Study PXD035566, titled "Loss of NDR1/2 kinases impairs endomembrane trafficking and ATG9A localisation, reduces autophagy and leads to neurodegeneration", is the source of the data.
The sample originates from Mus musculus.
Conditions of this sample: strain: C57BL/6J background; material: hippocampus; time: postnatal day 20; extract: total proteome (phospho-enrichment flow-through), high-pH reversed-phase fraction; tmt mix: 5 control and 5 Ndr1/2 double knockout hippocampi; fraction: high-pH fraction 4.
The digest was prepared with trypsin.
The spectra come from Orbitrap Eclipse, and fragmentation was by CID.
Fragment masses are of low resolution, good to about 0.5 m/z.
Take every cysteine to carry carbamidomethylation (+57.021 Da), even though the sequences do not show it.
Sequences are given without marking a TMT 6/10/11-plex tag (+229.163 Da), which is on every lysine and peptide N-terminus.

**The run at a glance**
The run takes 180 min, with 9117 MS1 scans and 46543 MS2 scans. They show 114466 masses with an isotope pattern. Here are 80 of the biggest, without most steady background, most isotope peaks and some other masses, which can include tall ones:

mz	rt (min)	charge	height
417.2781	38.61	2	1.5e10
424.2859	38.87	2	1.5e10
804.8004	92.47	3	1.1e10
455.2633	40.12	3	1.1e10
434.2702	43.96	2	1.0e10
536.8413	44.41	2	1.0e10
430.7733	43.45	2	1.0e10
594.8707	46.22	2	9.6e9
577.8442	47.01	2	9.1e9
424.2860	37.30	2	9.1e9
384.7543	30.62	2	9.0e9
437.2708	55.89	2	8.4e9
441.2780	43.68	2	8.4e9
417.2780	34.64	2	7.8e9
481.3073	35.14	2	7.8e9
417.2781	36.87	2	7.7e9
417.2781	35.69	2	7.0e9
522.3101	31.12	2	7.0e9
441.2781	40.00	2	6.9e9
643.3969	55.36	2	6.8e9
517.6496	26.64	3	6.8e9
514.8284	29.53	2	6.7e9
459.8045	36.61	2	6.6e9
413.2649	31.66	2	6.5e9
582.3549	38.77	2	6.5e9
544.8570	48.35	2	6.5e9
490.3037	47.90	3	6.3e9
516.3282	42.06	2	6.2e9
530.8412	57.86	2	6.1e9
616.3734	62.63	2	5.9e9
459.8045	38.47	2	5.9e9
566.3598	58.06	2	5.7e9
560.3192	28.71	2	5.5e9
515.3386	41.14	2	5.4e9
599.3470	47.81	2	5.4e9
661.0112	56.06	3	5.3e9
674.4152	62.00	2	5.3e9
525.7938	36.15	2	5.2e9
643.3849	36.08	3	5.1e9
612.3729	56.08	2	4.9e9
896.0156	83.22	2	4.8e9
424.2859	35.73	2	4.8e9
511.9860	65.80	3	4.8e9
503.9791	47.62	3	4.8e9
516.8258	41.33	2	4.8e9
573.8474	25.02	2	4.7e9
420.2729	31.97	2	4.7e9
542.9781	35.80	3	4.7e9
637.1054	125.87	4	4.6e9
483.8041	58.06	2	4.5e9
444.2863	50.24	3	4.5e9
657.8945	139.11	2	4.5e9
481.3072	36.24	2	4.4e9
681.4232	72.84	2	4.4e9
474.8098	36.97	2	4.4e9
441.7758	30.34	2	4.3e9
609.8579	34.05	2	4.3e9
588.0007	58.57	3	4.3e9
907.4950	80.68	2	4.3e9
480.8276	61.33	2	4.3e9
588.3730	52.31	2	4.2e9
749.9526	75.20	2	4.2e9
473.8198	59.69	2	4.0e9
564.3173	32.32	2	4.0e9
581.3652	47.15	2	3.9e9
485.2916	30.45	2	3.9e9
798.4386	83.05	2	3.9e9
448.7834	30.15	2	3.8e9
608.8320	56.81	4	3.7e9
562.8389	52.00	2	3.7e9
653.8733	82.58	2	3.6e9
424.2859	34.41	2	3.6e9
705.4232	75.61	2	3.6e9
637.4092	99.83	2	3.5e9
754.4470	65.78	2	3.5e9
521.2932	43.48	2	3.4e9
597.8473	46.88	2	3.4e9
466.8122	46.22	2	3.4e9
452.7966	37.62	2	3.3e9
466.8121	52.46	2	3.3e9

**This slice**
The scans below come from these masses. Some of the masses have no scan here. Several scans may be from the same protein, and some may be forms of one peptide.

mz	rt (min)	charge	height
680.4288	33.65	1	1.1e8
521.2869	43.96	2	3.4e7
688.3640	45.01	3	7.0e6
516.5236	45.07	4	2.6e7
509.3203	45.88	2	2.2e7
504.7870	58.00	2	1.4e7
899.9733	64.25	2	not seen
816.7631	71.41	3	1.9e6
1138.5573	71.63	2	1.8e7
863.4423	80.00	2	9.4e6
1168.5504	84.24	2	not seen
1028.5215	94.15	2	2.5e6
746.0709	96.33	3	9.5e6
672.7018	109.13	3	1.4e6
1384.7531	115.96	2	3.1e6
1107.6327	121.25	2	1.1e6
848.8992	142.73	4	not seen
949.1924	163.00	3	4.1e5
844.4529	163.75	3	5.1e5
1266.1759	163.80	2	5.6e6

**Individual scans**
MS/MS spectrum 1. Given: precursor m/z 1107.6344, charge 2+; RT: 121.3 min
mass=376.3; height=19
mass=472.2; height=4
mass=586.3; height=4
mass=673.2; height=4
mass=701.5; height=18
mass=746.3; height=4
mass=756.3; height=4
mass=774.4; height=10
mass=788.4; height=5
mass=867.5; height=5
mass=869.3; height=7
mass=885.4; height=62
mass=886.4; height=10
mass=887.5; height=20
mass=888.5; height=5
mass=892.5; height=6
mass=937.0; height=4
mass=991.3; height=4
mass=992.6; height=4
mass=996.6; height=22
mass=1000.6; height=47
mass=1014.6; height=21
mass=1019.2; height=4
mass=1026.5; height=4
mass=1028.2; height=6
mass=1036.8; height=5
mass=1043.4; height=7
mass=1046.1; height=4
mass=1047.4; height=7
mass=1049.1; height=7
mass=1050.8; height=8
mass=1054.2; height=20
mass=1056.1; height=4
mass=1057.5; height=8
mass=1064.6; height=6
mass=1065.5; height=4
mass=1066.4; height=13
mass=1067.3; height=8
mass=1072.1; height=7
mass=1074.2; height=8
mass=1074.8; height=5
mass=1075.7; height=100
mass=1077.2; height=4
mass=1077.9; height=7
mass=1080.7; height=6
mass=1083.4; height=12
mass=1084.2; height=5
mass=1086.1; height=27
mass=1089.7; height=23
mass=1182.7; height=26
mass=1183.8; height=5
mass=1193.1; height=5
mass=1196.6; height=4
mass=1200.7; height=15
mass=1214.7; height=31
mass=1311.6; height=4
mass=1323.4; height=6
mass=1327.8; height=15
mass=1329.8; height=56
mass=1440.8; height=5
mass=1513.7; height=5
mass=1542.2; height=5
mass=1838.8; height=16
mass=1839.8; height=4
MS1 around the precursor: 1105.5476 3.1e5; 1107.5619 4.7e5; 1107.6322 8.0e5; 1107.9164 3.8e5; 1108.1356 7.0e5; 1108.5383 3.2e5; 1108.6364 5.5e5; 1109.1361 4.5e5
Ranking:
#1 LENSTLLTVEPSPLDK | 0.99
What each peak is: y1 376.3, b2 472.2, b4 673.2, y4 701.5, b5-H2O 756.3, b5 774.4, y5 788.4, y6-H2O 867.5, y6 885.4, y6 13C 886.4, b6 887.5, b6 13C 888.5, y7-H2O 996.6, b7 1000.6, y7 1014.6, b9-H2O 1182.7, y9-H2O 1196.6, b9 1200.7, y9 1214.7, y10 1327.8, b10 1329.8, y11 1440.8, b12 1513.7

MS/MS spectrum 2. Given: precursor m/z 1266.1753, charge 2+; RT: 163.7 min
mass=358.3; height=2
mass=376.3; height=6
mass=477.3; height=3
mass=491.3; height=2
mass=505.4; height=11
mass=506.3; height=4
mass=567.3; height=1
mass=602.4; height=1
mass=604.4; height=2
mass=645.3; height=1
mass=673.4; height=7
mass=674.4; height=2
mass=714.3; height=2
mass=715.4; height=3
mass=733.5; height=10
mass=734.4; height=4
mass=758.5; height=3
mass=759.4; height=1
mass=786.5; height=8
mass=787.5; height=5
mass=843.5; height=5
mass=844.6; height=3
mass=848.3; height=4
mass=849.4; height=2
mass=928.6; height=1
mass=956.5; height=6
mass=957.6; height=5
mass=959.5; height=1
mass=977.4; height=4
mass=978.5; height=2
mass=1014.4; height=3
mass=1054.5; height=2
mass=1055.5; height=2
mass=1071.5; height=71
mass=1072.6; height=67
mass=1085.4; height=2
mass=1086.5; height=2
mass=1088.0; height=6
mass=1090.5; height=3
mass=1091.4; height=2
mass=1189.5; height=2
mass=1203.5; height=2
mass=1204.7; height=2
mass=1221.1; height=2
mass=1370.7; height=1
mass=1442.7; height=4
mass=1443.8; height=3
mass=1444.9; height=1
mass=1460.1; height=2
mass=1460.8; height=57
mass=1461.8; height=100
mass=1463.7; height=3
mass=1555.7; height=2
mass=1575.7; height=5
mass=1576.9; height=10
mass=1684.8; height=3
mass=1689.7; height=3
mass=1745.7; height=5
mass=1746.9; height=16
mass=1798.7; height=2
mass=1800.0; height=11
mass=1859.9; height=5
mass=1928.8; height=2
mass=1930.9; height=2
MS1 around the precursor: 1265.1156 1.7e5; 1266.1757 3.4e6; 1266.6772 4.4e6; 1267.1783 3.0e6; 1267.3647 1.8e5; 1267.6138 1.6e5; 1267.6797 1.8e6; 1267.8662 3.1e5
Ranking:
#1 QFPALGLDPCLLEDELDK | 0.99
What each peak is: y1 376.3, a2 477.3, y2 491.3, b2 505.4, b2 13C 506.3, b3 602.4, y3 604.4, b4 673.4, b4 13C 674.4, y4-H2O 715.4, y4 733.5, y4 13C 734.4, a5 758.5, b5 786.5, b5 13C 787.5, b6 843.5, b6 13C 844.6, y5 848.3, y5 13C 849.4, b7 956.5, b7 13C 957.6, y6 977.4, y6 13C 978.5, b8-NH3 1054.5, b8-NH3 13C 1055.5, b8 1071.5, y7 1090.5, y7 13C 1091.4, y10-H2O 1442.7, y10 1460.8, y11 1575.7

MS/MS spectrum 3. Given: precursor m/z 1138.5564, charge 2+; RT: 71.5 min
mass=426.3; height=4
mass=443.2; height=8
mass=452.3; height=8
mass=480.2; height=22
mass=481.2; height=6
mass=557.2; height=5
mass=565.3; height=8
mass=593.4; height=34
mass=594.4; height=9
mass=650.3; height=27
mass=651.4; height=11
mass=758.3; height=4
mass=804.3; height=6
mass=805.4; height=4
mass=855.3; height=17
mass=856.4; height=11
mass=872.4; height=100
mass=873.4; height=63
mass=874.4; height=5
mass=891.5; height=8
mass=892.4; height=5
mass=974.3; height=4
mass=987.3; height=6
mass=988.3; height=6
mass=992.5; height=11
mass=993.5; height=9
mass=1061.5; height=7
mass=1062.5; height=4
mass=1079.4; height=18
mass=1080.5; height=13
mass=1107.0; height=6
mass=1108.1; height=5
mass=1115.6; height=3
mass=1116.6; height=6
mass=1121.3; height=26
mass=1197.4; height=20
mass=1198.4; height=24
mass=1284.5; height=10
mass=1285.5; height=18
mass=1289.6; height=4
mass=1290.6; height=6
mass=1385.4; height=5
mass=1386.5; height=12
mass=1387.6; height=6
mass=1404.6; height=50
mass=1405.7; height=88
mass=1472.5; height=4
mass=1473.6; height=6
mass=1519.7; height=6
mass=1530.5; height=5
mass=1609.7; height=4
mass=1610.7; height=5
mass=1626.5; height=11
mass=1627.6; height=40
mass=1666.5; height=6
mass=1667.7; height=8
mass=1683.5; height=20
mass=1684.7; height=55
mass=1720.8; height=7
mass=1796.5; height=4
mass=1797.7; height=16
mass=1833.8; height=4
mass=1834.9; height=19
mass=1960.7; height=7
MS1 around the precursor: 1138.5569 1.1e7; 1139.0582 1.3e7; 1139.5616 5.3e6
Ranking:
#1 SYLGPGSTSPLDNSNNPNGR | 0.99
What each peak is: y4-NH3 426.3, y4 443.2, a2 452.3, b2 480.2, b2 13C 481.2, y5 557.2, a3 565.3, b3 593.4, b3 13C 594.4, b4 650.3, b4 13C 651.4, y7 758.3, b6 804.3, b6 13C 805.4, y8-NH3 855.3, y8-NH3 13C 856.4, y8 872.4, y8 13C 873.4, b7 891.5, b7 13C 892.4, b8-H2O 974.3, y9 987.3, b8 992.5, b8 13C 993.5, b9-H2O 1061.5, b9-H2O 13C 1062.5, b9 1079.4, b9 13C 1080.5, y11 1197.4, y12 1284.5, b11 1289.6, y13 1385.4, b12-H2O 1386.5, b12-H2O 13C 1387.6, b12 1404.6, y14 1472.5, y16-NH3 1609.7, y16-NH3 13C 1610.7, y16 1626.5, y17 1683.5, b16 1833.8

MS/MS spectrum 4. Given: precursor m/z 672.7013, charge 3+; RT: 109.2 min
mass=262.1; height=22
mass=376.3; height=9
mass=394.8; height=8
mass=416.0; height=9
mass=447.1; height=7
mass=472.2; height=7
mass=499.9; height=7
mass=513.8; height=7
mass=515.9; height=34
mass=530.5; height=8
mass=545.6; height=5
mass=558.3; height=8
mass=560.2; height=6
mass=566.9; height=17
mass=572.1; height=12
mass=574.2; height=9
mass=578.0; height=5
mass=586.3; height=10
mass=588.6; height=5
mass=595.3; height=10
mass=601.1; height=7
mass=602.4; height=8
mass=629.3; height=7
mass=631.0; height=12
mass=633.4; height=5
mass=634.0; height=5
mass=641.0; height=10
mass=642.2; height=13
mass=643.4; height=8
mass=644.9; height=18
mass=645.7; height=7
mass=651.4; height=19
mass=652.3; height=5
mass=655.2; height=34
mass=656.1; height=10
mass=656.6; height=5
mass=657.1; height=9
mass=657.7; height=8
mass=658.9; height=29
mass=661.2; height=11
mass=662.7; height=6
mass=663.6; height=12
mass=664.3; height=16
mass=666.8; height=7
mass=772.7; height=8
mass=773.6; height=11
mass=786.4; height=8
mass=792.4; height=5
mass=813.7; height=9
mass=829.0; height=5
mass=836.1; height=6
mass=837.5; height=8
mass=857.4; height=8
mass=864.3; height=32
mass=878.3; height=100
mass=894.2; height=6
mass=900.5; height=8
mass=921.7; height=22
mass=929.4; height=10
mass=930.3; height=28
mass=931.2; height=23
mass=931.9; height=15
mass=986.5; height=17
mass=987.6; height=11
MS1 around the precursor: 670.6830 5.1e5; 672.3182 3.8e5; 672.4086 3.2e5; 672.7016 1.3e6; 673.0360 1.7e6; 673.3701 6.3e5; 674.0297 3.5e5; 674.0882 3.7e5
Ranking:
#1 LENSLAELEQLRESR | 0.99
What each peak is: y2 262.1, y6 2+ 394.8, b2 472.2, y8 2+ or y13 3+ 515.9, a3 558.3, b3 586.3, prec-H2O 3+ 666.8, b5 786.4, b12 2+ 813.7, y14 2+ 837.5, b6 857.4, b13 2+ 878.3, b14 2+ 921.7, b7 986.5, b7 13C 987.6

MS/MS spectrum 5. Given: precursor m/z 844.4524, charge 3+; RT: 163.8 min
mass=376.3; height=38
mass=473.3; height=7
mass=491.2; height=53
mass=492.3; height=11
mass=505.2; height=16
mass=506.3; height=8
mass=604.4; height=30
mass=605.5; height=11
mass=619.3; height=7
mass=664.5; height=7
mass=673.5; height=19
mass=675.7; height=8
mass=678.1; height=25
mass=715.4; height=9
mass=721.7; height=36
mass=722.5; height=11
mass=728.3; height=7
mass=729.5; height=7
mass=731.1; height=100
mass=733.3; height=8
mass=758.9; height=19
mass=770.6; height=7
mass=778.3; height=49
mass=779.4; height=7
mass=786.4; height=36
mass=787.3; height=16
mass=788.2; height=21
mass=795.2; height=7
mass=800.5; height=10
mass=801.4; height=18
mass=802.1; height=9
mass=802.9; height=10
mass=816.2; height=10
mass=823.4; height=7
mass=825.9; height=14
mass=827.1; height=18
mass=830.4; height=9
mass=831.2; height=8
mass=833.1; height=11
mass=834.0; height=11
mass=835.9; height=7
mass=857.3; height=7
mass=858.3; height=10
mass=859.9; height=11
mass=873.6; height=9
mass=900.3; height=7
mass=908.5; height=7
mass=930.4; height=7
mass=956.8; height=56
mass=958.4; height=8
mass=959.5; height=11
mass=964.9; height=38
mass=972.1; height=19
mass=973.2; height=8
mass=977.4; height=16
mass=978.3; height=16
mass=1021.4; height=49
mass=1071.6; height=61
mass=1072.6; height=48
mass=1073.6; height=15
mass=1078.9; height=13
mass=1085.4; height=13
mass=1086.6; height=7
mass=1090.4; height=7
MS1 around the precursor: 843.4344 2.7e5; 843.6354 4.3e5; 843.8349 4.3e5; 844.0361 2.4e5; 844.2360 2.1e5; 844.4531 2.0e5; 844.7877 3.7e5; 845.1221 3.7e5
The same neutral mass as scan 2, at another charge and at about the same time. Shared peaks include scan 2's b5, b8, y1, y2, y3, y4, y6 and y7.
Ranking:
#1 QFPALGLDPCLLEDELDK | 0.99
What each peak is: y1 376.3, y2-H2O 473.3, y2 491.2, y2 13C 492.3, b2 505.2, y3 604.4, y3 13C 605.5, b4 or y9-H2O 2+ 673.5, y4-H2O 715.4, b11 2+ 721.7, y10 2+ 731.1, y4 733.3, b12 2+ 778.3, b5 786.4, b5 13C 787.3, y5-H2O 830.4, y12-H2O 2+ 835.9, y13 2+ 873.6, b7 or y15-H2O 2+ 956.8, y6-H2O 959.5, b15 2+ 964.9, y6 977.4, b16 2+ 1021.4, b8 1071.6, b8 13C 1072.6, y7 1090.4

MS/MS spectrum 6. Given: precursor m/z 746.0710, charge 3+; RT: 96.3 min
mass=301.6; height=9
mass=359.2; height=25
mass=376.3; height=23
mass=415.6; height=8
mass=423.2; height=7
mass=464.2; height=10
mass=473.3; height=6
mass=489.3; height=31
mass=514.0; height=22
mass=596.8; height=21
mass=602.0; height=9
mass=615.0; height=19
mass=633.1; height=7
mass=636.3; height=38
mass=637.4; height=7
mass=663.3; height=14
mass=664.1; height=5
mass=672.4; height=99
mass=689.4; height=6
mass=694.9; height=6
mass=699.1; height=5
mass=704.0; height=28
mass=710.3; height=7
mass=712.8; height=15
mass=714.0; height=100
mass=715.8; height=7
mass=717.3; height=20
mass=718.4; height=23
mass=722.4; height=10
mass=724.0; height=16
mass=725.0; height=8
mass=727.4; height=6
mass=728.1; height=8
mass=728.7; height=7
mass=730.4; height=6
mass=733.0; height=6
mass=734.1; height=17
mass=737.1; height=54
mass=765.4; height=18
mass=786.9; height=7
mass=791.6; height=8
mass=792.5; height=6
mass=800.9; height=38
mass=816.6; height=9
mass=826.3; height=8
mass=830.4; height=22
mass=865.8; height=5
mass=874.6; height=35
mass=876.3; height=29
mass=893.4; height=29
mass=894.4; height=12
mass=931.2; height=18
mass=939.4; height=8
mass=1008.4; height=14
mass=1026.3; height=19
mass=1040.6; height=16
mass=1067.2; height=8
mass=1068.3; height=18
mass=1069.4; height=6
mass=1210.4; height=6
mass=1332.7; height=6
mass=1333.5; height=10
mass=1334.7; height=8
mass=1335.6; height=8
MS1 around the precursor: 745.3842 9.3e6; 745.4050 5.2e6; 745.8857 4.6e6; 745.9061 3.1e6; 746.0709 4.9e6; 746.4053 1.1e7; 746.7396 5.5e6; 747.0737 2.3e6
Ranking:
#1 RTDDIPVW[Oxidation]DQEFLK | 0.90
What each peak is: b3 2+ 301.6, b4 2+ or y1-NH3 359.2, y1 376.3, b5 2+ 415.6, b6 2+ 464.2, y2 489.3, b7 2+ 514.0, y7-H2O 2+ 596.8, b8 2+ 615.0, y3 636.3, y3 13C 637.4, b9-H2O 2+ 663.3, b9 2+ 672.4, a4 689.4, y9-H2O 2+ 694.9, y9 2+ 704.0, b4 717.3, b10-H2O 2+ 727.4, y4 765.4, b11 2+ 800.9, b5 830.4, b12 2+ 874.6, y5-NH3 876.3, y5 893.4, y5 13C 894.4, b13 2+ 931.2, y6 1008.4, b7 1026.3, y7 1210.4

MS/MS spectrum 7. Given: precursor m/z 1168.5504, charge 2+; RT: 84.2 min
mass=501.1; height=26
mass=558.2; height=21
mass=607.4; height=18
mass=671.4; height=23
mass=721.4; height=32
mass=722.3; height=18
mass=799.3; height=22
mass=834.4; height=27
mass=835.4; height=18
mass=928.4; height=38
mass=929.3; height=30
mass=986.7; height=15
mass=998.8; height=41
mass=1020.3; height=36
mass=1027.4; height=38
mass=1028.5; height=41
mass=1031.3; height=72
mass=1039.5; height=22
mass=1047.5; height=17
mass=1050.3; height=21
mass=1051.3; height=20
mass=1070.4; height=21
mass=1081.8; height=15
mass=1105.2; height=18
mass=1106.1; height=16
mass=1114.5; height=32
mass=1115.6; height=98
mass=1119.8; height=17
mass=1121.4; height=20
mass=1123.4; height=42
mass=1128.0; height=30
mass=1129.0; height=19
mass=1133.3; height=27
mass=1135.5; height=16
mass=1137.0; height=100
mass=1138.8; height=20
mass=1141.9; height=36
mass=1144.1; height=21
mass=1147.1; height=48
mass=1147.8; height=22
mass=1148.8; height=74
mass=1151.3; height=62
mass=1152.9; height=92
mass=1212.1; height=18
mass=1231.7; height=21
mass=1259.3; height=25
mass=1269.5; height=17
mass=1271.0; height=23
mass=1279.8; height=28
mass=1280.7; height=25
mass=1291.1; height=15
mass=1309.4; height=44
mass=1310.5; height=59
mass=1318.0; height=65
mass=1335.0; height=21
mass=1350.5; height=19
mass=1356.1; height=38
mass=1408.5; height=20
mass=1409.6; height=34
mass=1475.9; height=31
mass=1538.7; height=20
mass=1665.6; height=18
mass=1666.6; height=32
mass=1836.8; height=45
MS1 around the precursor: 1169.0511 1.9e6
Ranking:
#1 AAEGIQEVSTACTWNGRPC | 0.99
What each peak is: b3 501.1, b4 558.2, b5 671.4, b6 799.3, b7 928.4, b8 1027.4, y8 1050.3, b9 1114.5, y9 1121.4, b11-NH3 1269.5, y11 1309.4, y12 1408.5, y14 1665.6

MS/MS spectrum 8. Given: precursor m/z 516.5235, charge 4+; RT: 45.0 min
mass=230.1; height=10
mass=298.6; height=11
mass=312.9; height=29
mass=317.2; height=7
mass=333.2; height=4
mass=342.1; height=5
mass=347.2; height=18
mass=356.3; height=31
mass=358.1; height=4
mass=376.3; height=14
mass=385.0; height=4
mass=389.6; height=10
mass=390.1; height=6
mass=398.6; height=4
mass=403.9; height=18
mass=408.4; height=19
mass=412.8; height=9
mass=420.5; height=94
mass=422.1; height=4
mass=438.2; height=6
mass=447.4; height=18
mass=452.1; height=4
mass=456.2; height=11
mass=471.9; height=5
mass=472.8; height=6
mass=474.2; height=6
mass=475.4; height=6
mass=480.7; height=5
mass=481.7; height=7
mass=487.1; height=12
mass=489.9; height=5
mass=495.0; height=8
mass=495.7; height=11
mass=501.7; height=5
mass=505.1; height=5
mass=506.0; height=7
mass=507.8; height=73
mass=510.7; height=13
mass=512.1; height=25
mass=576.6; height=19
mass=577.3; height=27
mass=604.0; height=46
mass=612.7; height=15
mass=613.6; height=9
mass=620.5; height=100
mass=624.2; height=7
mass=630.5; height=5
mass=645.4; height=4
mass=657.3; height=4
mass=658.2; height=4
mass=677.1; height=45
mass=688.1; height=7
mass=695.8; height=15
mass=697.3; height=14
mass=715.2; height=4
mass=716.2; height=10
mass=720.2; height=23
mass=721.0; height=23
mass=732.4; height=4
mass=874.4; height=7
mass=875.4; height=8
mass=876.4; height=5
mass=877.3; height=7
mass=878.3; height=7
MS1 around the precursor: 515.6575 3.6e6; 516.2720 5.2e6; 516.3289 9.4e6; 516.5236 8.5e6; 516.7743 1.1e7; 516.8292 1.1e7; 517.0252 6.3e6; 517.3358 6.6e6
Ranking:
#1 QEHSISPTDFCRK | 0.99
What each peak is: b3 2+ 312.9, b4 2+ 356.3, b1 358.1, y1 376.3, b5 2+ 412.8, y4 2+ 420.5, b6-H2O 2+ 447.4, b6 2+ 456.2, b2 487.1, prec-H2O 4+ 512.1, y7 2+ 576.6, b9-H2O 2+ 604.0, b9 2+ 612.7, y8 2+ 620.5, b3 624.2, y9 2+ 677.1, y10 2+ 720.2

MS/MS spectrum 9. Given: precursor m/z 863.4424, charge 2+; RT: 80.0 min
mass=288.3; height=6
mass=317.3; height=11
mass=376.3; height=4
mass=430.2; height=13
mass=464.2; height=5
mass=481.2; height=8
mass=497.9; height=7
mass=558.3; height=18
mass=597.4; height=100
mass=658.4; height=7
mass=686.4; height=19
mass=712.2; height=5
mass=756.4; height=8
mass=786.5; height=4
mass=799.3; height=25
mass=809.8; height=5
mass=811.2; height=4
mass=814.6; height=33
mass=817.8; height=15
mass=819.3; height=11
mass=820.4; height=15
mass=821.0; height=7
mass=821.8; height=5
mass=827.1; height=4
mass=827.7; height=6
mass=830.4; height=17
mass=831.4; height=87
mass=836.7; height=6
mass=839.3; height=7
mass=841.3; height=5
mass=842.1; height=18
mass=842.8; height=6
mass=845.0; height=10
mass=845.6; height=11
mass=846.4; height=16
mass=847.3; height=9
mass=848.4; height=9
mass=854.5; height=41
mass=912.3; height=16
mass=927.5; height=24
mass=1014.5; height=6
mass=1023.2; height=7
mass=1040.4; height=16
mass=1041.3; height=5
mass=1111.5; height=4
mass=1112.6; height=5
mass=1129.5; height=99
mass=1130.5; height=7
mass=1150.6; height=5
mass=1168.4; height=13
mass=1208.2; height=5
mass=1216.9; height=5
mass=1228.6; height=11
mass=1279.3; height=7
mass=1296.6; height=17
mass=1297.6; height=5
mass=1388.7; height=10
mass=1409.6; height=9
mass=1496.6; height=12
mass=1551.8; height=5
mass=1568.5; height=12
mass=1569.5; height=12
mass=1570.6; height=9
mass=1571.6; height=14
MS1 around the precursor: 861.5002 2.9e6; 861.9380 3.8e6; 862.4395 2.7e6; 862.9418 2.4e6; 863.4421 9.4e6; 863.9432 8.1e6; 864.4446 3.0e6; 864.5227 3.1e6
Ranking:
#1 SLQQQLSDVCYR | 0.99
What each peak is: b1 317.3, b2 430.2, y3-NH3 481.2, b3 558.3, y4 597.4, a4 658.4, b4 686.4, y5 712.2, a5 786.5, y6 799.3, b5 814.6, prec-H2O 2+ 854.5, y7 912.3, b6 927.5, b7 1014.5, y8 1040.4, y8 13C 1041.3, b8-H2O 1111.5, b8-NH3 1112.6, b8 1129.5, b8 13C 1130.5, y9-H2O 1150.6, y9 1168.4, b9 1228.6, y10 1296.6, y10 13C 1297.6, b10 1388.7, y11 1409.6, b11 1551.8

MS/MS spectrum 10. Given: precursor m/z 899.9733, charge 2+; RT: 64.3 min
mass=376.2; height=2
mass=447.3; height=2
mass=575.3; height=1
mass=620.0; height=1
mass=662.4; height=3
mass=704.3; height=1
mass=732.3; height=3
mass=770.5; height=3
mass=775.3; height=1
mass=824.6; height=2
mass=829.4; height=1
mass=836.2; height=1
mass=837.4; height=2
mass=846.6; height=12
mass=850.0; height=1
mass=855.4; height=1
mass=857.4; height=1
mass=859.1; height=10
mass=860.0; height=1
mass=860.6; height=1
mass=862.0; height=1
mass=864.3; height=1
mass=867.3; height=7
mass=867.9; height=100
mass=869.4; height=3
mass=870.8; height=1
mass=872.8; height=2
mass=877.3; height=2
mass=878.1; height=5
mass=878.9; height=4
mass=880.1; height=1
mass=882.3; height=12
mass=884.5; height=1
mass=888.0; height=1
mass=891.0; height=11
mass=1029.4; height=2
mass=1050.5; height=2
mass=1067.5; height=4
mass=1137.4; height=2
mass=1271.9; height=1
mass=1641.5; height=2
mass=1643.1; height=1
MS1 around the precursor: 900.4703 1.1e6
Ranking:
#1 ENM[Oxidation]EQFISQAK | 0.90
What each peak is: y1 376.2, y3 575.3, y4 662.4, b4-NH3 732.3, b5 877.3, prec-H2O 2+ 891.0, b7 1137.4

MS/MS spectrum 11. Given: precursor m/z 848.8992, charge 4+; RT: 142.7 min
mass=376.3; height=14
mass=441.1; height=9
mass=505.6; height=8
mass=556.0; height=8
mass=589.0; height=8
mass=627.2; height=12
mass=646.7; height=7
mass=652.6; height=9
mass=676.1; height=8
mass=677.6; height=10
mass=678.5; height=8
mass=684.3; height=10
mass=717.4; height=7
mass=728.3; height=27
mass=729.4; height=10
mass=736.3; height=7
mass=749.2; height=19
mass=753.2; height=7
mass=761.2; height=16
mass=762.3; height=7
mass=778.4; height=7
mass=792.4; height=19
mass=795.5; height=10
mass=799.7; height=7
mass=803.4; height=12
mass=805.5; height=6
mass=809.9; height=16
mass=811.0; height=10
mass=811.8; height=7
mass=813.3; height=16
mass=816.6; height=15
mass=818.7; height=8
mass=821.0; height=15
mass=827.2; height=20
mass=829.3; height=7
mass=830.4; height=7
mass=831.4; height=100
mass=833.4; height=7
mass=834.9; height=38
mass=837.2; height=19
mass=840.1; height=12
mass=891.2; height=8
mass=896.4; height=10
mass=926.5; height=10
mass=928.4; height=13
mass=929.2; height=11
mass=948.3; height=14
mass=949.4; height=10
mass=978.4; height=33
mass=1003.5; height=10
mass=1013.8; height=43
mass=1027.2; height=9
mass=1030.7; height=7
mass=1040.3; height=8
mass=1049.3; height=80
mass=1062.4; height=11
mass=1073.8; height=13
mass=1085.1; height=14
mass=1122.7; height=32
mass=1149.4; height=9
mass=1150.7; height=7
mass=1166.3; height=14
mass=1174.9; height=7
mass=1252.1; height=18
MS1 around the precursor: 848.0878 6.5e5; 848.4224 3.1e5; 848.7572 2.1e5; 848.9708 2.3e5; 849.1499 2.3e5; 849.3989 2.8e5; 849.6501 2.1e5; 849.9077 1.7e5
Ranking:
#1 DIYQFLCNASEREVAAFSNGYTADHER | 0.99
What each peak is: y3 441.1, y4 556.0, y5 627.2, y12 2+ 684.3, y6 728.3, y6 13C 729.4, b4 749.2, y21 3+ 795.5, y7 891.2, b5 896.4, b13 2+ 928.4, y8 948.3, y8 13C 949.4, b14 2+ 978.4, b15 2+ 1013.8, b25 3+ 1030.7, b16 2+ 1049.3, y9 1062.4, b17 2+ 1122.7, y10 1149.4, b18 2+ 1166.3

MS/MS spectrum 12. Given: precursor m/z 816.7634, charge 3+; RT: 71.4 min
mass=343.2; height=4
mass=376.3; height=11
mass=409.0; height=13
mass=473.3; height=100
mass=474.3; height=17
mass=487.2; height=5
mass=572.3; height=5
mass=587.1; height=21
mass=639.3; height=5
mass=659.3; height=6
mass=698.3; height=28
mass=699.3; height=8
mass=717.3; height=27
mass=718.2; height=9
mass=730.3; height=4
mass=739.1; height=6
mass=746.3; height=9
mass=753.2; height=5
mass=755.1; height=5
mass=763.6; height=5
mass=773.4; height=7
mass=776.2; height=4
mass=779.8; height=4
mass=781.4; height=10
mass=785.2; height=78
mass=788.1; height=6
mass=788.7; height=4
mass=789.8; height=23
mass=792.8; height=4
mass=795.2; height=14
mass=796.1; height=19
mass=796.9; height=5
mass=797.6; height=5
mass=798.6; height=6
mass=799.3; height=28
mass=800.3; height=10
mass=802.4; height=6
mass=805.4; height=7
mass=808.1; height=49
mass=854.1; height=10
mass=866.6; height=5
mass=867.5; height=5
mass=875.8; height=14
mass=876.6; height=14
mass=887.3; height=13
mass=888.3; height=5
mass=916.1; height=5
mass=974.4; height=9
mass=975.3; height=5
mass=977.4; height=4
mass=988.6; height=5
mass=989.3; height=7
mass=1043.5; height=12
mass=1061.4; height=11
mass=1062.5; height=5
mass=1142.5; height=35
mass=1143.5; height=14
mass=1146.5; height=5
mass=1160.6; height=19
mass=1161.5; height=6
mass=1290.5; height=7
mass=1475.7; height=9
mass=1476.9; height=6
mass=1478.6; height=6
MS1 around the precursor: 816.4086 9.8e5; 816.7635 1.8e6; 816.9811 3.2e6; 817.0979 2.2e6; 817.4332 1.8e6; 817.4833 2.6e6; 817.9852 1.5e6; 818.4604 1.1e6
Ranking:
#1 RSEVDSPGDSLSW[Trp->Kynurenin]TPQPK | 0.90
What each peak is: y1 376.3, b5 2+ 409.0, y2 or b2 473.3, b9 2+ 587.1, y4 698.3, y4 13C 699.3, b12 2+ 730.3, y12 2+ 773.4, y5-H2O 781.4, y5 or b5-NH3 799.3, y13-H2O 2+ 808.1, b14 2+ 875.8, y6 989.3

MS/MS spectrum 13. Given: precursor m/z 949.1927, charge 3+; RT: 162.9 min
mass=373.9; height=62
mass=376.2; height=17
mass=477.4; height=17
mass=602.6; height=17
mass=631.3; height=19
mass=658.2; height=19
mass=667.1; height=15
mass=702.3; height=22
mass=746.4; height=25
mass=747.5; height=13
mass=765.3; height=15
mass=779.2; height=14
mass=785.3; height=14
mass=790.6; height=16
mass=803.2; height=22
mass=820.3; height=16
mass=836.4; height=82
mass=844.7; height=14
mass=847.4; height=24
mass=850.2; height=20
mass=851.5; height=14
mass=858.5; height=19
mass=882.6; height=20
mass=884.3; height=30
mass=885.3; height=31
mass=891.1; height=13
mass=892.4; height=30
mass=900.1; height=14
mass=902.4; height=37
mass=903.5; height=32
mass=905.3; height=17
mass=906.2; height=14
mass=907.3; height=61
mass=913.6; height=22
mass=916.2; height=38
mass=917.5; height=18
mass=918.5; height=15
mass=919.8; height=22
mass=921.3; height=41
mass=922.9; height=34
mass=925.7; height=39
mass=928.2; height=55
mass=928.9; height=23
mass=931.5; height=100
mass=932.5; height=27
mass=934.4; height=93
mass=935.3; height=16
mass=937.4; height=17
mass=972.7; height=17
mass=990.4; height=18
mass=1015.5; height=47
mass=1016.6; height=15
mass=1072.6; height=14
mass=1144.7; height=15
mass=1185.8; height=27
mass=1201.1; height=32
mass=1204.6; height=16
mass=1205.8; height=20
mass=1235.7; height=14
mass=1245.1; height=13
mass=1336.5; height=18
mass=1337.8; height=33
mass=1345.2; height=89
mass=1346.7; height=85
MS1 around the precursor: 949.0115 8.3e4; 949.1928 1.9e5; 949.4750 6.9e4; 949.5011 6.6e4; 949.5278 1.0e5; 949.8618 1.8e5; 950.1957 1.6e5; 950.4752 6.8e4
Ranking:
#1 SEGQATVIQQLEQTIEDLRTK | 0.99
What each peak is: y4 2+ 373.9, y1 376.2, y2 477.4, b4 631.3, y9 2+ 667.1, b5 702.3, y4 746.4, y4 13C 747.5, b6-H2O 785.3, b6 803.2, b7 902.4, y13 2+ 916.2, y14 2+ 972.7, y6 990.4, b8 1015.5, b8 13C 1016.6, y16 2+ 1072.6, y19 2+ 1201.1, y8 1204.6, b20 2+ 1235.7

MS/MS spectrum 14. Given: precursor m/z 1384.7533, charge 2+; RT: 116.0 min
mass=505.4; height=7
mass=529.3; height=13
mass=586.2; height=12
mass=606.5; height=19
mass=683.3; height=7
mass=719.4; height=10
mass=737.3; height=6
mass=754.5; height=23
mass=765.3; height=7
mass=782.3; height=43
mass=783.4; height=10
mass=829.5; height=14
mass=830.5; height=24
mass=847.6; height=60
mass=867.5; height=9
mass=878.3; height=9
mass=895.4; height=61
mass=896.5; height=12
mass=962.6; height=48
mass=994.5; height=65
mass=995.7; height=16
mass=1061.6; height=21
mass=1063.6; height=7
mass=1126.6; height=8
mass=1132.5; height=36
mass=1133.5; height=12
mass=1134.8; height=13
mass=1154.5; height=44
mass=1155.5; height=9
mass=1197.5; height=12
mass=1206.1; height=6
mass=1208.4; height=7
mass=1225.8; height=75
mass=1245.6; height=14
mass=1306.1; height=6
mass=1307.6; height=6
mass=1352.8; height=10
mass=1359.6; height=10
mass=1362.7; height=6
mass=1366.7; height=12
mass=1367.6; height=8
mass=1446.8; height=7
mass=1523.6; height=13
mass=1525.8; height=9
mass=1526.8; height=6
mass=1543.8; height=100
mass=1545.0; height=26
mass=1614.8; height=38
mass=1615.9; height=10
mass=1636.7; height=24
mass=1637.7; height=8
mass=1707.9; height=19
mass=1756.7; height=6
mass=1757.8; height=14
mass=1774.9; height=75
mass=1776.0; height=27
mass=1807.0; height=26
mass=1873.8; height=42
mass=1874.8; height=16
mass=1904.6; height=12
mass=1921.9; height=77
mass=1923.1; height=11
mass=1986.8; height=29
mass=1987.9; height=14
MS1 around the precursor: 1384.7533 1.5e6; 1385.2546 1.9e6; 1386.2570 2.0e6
Ranking:
#1 QGNGPVLVCAPSNIAVDQLTEK | 0.99
What each peak is: y2 505.4, b3 529.3, b4 586.2, y3 606.5, b5 683.3, y4 719.4, a6 754.5, b6-NH3 765.3, b6 782.3, b6 13C 783.4, y5-H2O 829.5, y5-NH3 830.5, y5 847.6, a7 867.5, b7-NH3 878.3, b7 895.4, b7 13C 896.5, y6 962.6, b8 994.5, b8 13C 995.7, y7 1061.6, a9 1126.6, y8 1132.5, y8 13C 1133.5, b9 1154.5, b9 13C 1155.5, y21 2+ 1206.1, b10-NH3 1208.4, b10 1225.8, y9 1245.6, y10 1359.6, y11 1446.8, b13 1523.6, y12-H2O 1525.8, y12 1543.8, y12 13C 1545.0, y13 1614.8, y13 13C 1615.9, b14 1636.7, b14 13C 1637.7, b15 1707.9, y14-H2O 1756.7, y14-NH3 1757.8, y14 1774.9, y14 13C 1776.0, b16 1807.0, y15 1873.8, y15 13C 1874.8, b17 1921.9, b17 13C 1923.1, y16 1986.8, y16 13C 1987.9

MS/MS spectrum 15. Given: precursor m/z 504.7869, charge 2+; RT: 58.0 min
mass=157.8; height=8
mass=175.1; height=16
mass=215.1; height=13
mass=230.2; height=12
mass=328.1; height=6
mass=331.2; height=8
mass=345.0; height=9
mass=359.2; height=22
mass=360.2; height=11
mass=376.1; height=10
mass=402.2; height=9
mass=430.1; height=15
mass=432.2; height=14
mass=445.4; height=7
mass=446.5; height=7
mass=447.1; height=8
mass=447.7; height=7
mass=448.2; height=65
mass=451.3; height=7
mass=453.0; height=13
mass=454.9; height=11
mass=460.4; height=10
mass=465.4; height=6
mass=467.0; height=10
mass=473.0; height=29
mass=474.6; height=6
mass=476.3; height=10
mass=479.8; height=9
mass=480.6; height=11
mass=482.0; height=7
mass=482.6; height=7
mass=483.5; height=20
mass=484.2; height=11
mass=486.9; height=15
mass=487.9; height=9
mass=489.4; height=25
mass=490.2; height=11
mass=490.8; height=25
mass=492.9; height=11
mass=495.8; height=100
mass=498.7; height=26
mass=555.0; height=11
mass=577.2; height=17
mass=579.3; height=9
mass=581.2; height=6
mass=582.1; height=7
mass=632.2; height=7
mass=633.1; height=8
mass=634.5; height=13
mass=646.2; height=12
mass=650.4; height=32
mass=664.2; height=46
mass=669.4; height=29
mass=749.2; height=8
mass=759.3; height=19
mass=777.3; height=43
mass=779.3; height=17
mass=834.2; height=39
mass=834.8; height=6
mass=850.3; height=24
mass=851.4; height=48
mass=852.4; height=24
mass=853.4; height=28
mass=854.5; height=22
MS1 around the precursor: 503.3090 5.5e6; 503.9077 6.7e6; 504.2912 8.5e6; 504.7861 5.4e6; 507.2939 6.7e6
Ranking:
#1 EAFSIGR | 0.99
What each peak is: y1 175.1, y2-NH3 215.1, y3-NH3 328.1, a1 331.2, y3 345.0, b1 359.2, a2 402.2, b2 430.1, y4 432.2, prec-H2O 2+ 495.8, b3 577.2, y5 579.3, y6-H2O 632.2, b4-H2O 646.2, y6 650.4, b4 664.2, b5-H2O 759.3, b5 777.3, b6 834.2

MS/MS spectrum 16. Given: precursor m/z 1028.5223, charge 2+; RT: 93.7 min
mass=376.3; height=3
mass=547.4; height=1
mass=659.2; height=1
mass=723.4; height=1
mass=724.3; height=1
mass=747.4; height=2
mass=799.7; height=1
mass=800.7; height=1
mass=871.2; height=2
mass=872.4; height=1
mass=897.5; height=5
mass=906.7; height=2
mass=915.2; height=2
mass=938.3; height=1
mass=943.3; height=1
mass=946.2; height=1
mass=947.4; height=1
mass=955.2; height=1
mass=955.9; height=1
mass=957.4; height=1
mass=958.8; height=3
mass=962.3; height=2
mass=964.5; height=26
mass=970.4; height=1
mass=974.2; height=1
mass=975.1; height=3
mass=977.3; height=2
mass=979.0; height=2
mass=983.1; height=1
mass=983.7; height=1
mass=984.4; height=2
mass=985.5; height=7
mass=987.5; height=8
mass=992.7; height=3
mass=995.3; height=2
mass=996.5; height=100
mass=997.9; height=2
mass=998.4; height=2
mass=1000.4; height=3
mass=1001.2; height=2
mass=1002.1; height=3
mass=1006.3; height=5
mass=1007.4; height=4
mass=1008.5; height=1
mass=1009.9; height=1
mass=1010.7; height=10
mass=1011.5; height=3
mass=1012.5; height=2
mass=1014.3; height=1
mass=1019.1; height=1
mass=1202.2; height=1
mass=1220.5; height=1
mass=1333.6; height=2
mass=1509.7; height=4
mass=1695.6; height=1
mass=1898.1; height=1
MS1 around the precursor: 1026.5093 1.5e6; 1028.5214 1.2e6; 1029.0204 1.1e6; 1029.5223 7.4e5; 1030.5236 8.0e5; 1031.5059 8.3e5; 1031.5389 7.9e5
Ranking:
#1 DYSEM[Oxidation]YSVIM[Oxidation]TVK | 0.90
What each peak is: y1 376.3

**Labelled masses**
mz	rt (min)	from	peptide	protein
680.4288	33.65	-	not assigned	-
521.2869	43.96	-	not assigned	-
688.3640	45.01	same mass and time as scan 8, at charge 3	QEHSISPTDFCRK	Rhot1
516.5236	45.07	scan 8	QEHSISPTDFCRK	Rhot1
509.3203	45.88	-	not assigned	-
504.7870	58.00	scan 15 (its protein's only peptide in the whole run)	EAFSIGR	Pcdh8 (rests on one peptide)
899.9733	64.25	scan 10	ENM[Oxidation]EQFISQAK	Fmn2
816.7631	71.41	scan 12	RSEVDSPGDSLSW[Trp->Kynurenin]TPQPK	Kiaa1671
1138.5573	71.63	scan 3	SYLGPGSTSPLDNSNNPNGR	Slc6a17
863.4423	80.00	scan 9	SLQQQLSDVCYR	Sestd1
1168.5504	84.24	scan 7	AAEGIQEVSTACTWNGRPC	Snta1
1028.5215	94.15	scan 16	DYSEM[Oxidation]YSVIM[Oxidation]TVK	Slc6a17
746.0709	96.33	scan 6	RTDDIPVW[Oxidation]DQEFLK	Skp1
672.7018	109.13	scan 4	LENSLAELEQLRESR	Tpr
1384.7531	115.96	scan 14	QGNGPVLVCAPSNIAVDQLTEK	Upf1
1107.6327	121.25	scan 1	LENSTLLTVEPSPLDK	Tnfrsf21
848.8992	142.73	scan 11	DIYQFLCNASEREVAAFSNGYTADHER	Tnfrsf21
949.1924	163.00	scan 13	SEGQATVIQQLEQTIEDLRTK	Fmn2
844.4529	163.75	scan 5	QFPALGLDPCLLEDELDK	Slc6a17
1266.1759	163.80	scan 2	QFPALGLDPCLLEDELDK	Slc6a17

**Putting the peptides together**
- Scans 1 and 11: 2 peptides of Tumor necrosis factor receptor superfamily member 21 (Tnfrsf21, Q9EPU5). These scans cover residues 432-458 and 530-545 of its 655 residues.
- Scans 2, 3, 5 and 16: 3 peptides of Sodium-dependent neutral amino acid transporter SLC6A17 (Slc6a17, Q8BJI1). These scans cover residues 401-413, 416-433 and 693-712 of its 727 residues.
- Scans 10 and 13: 2 peptides of Formin-2 (Fmn2, Q9JL04). These scans cover residues 646-666 and 1467-1477 of its 1578 residues.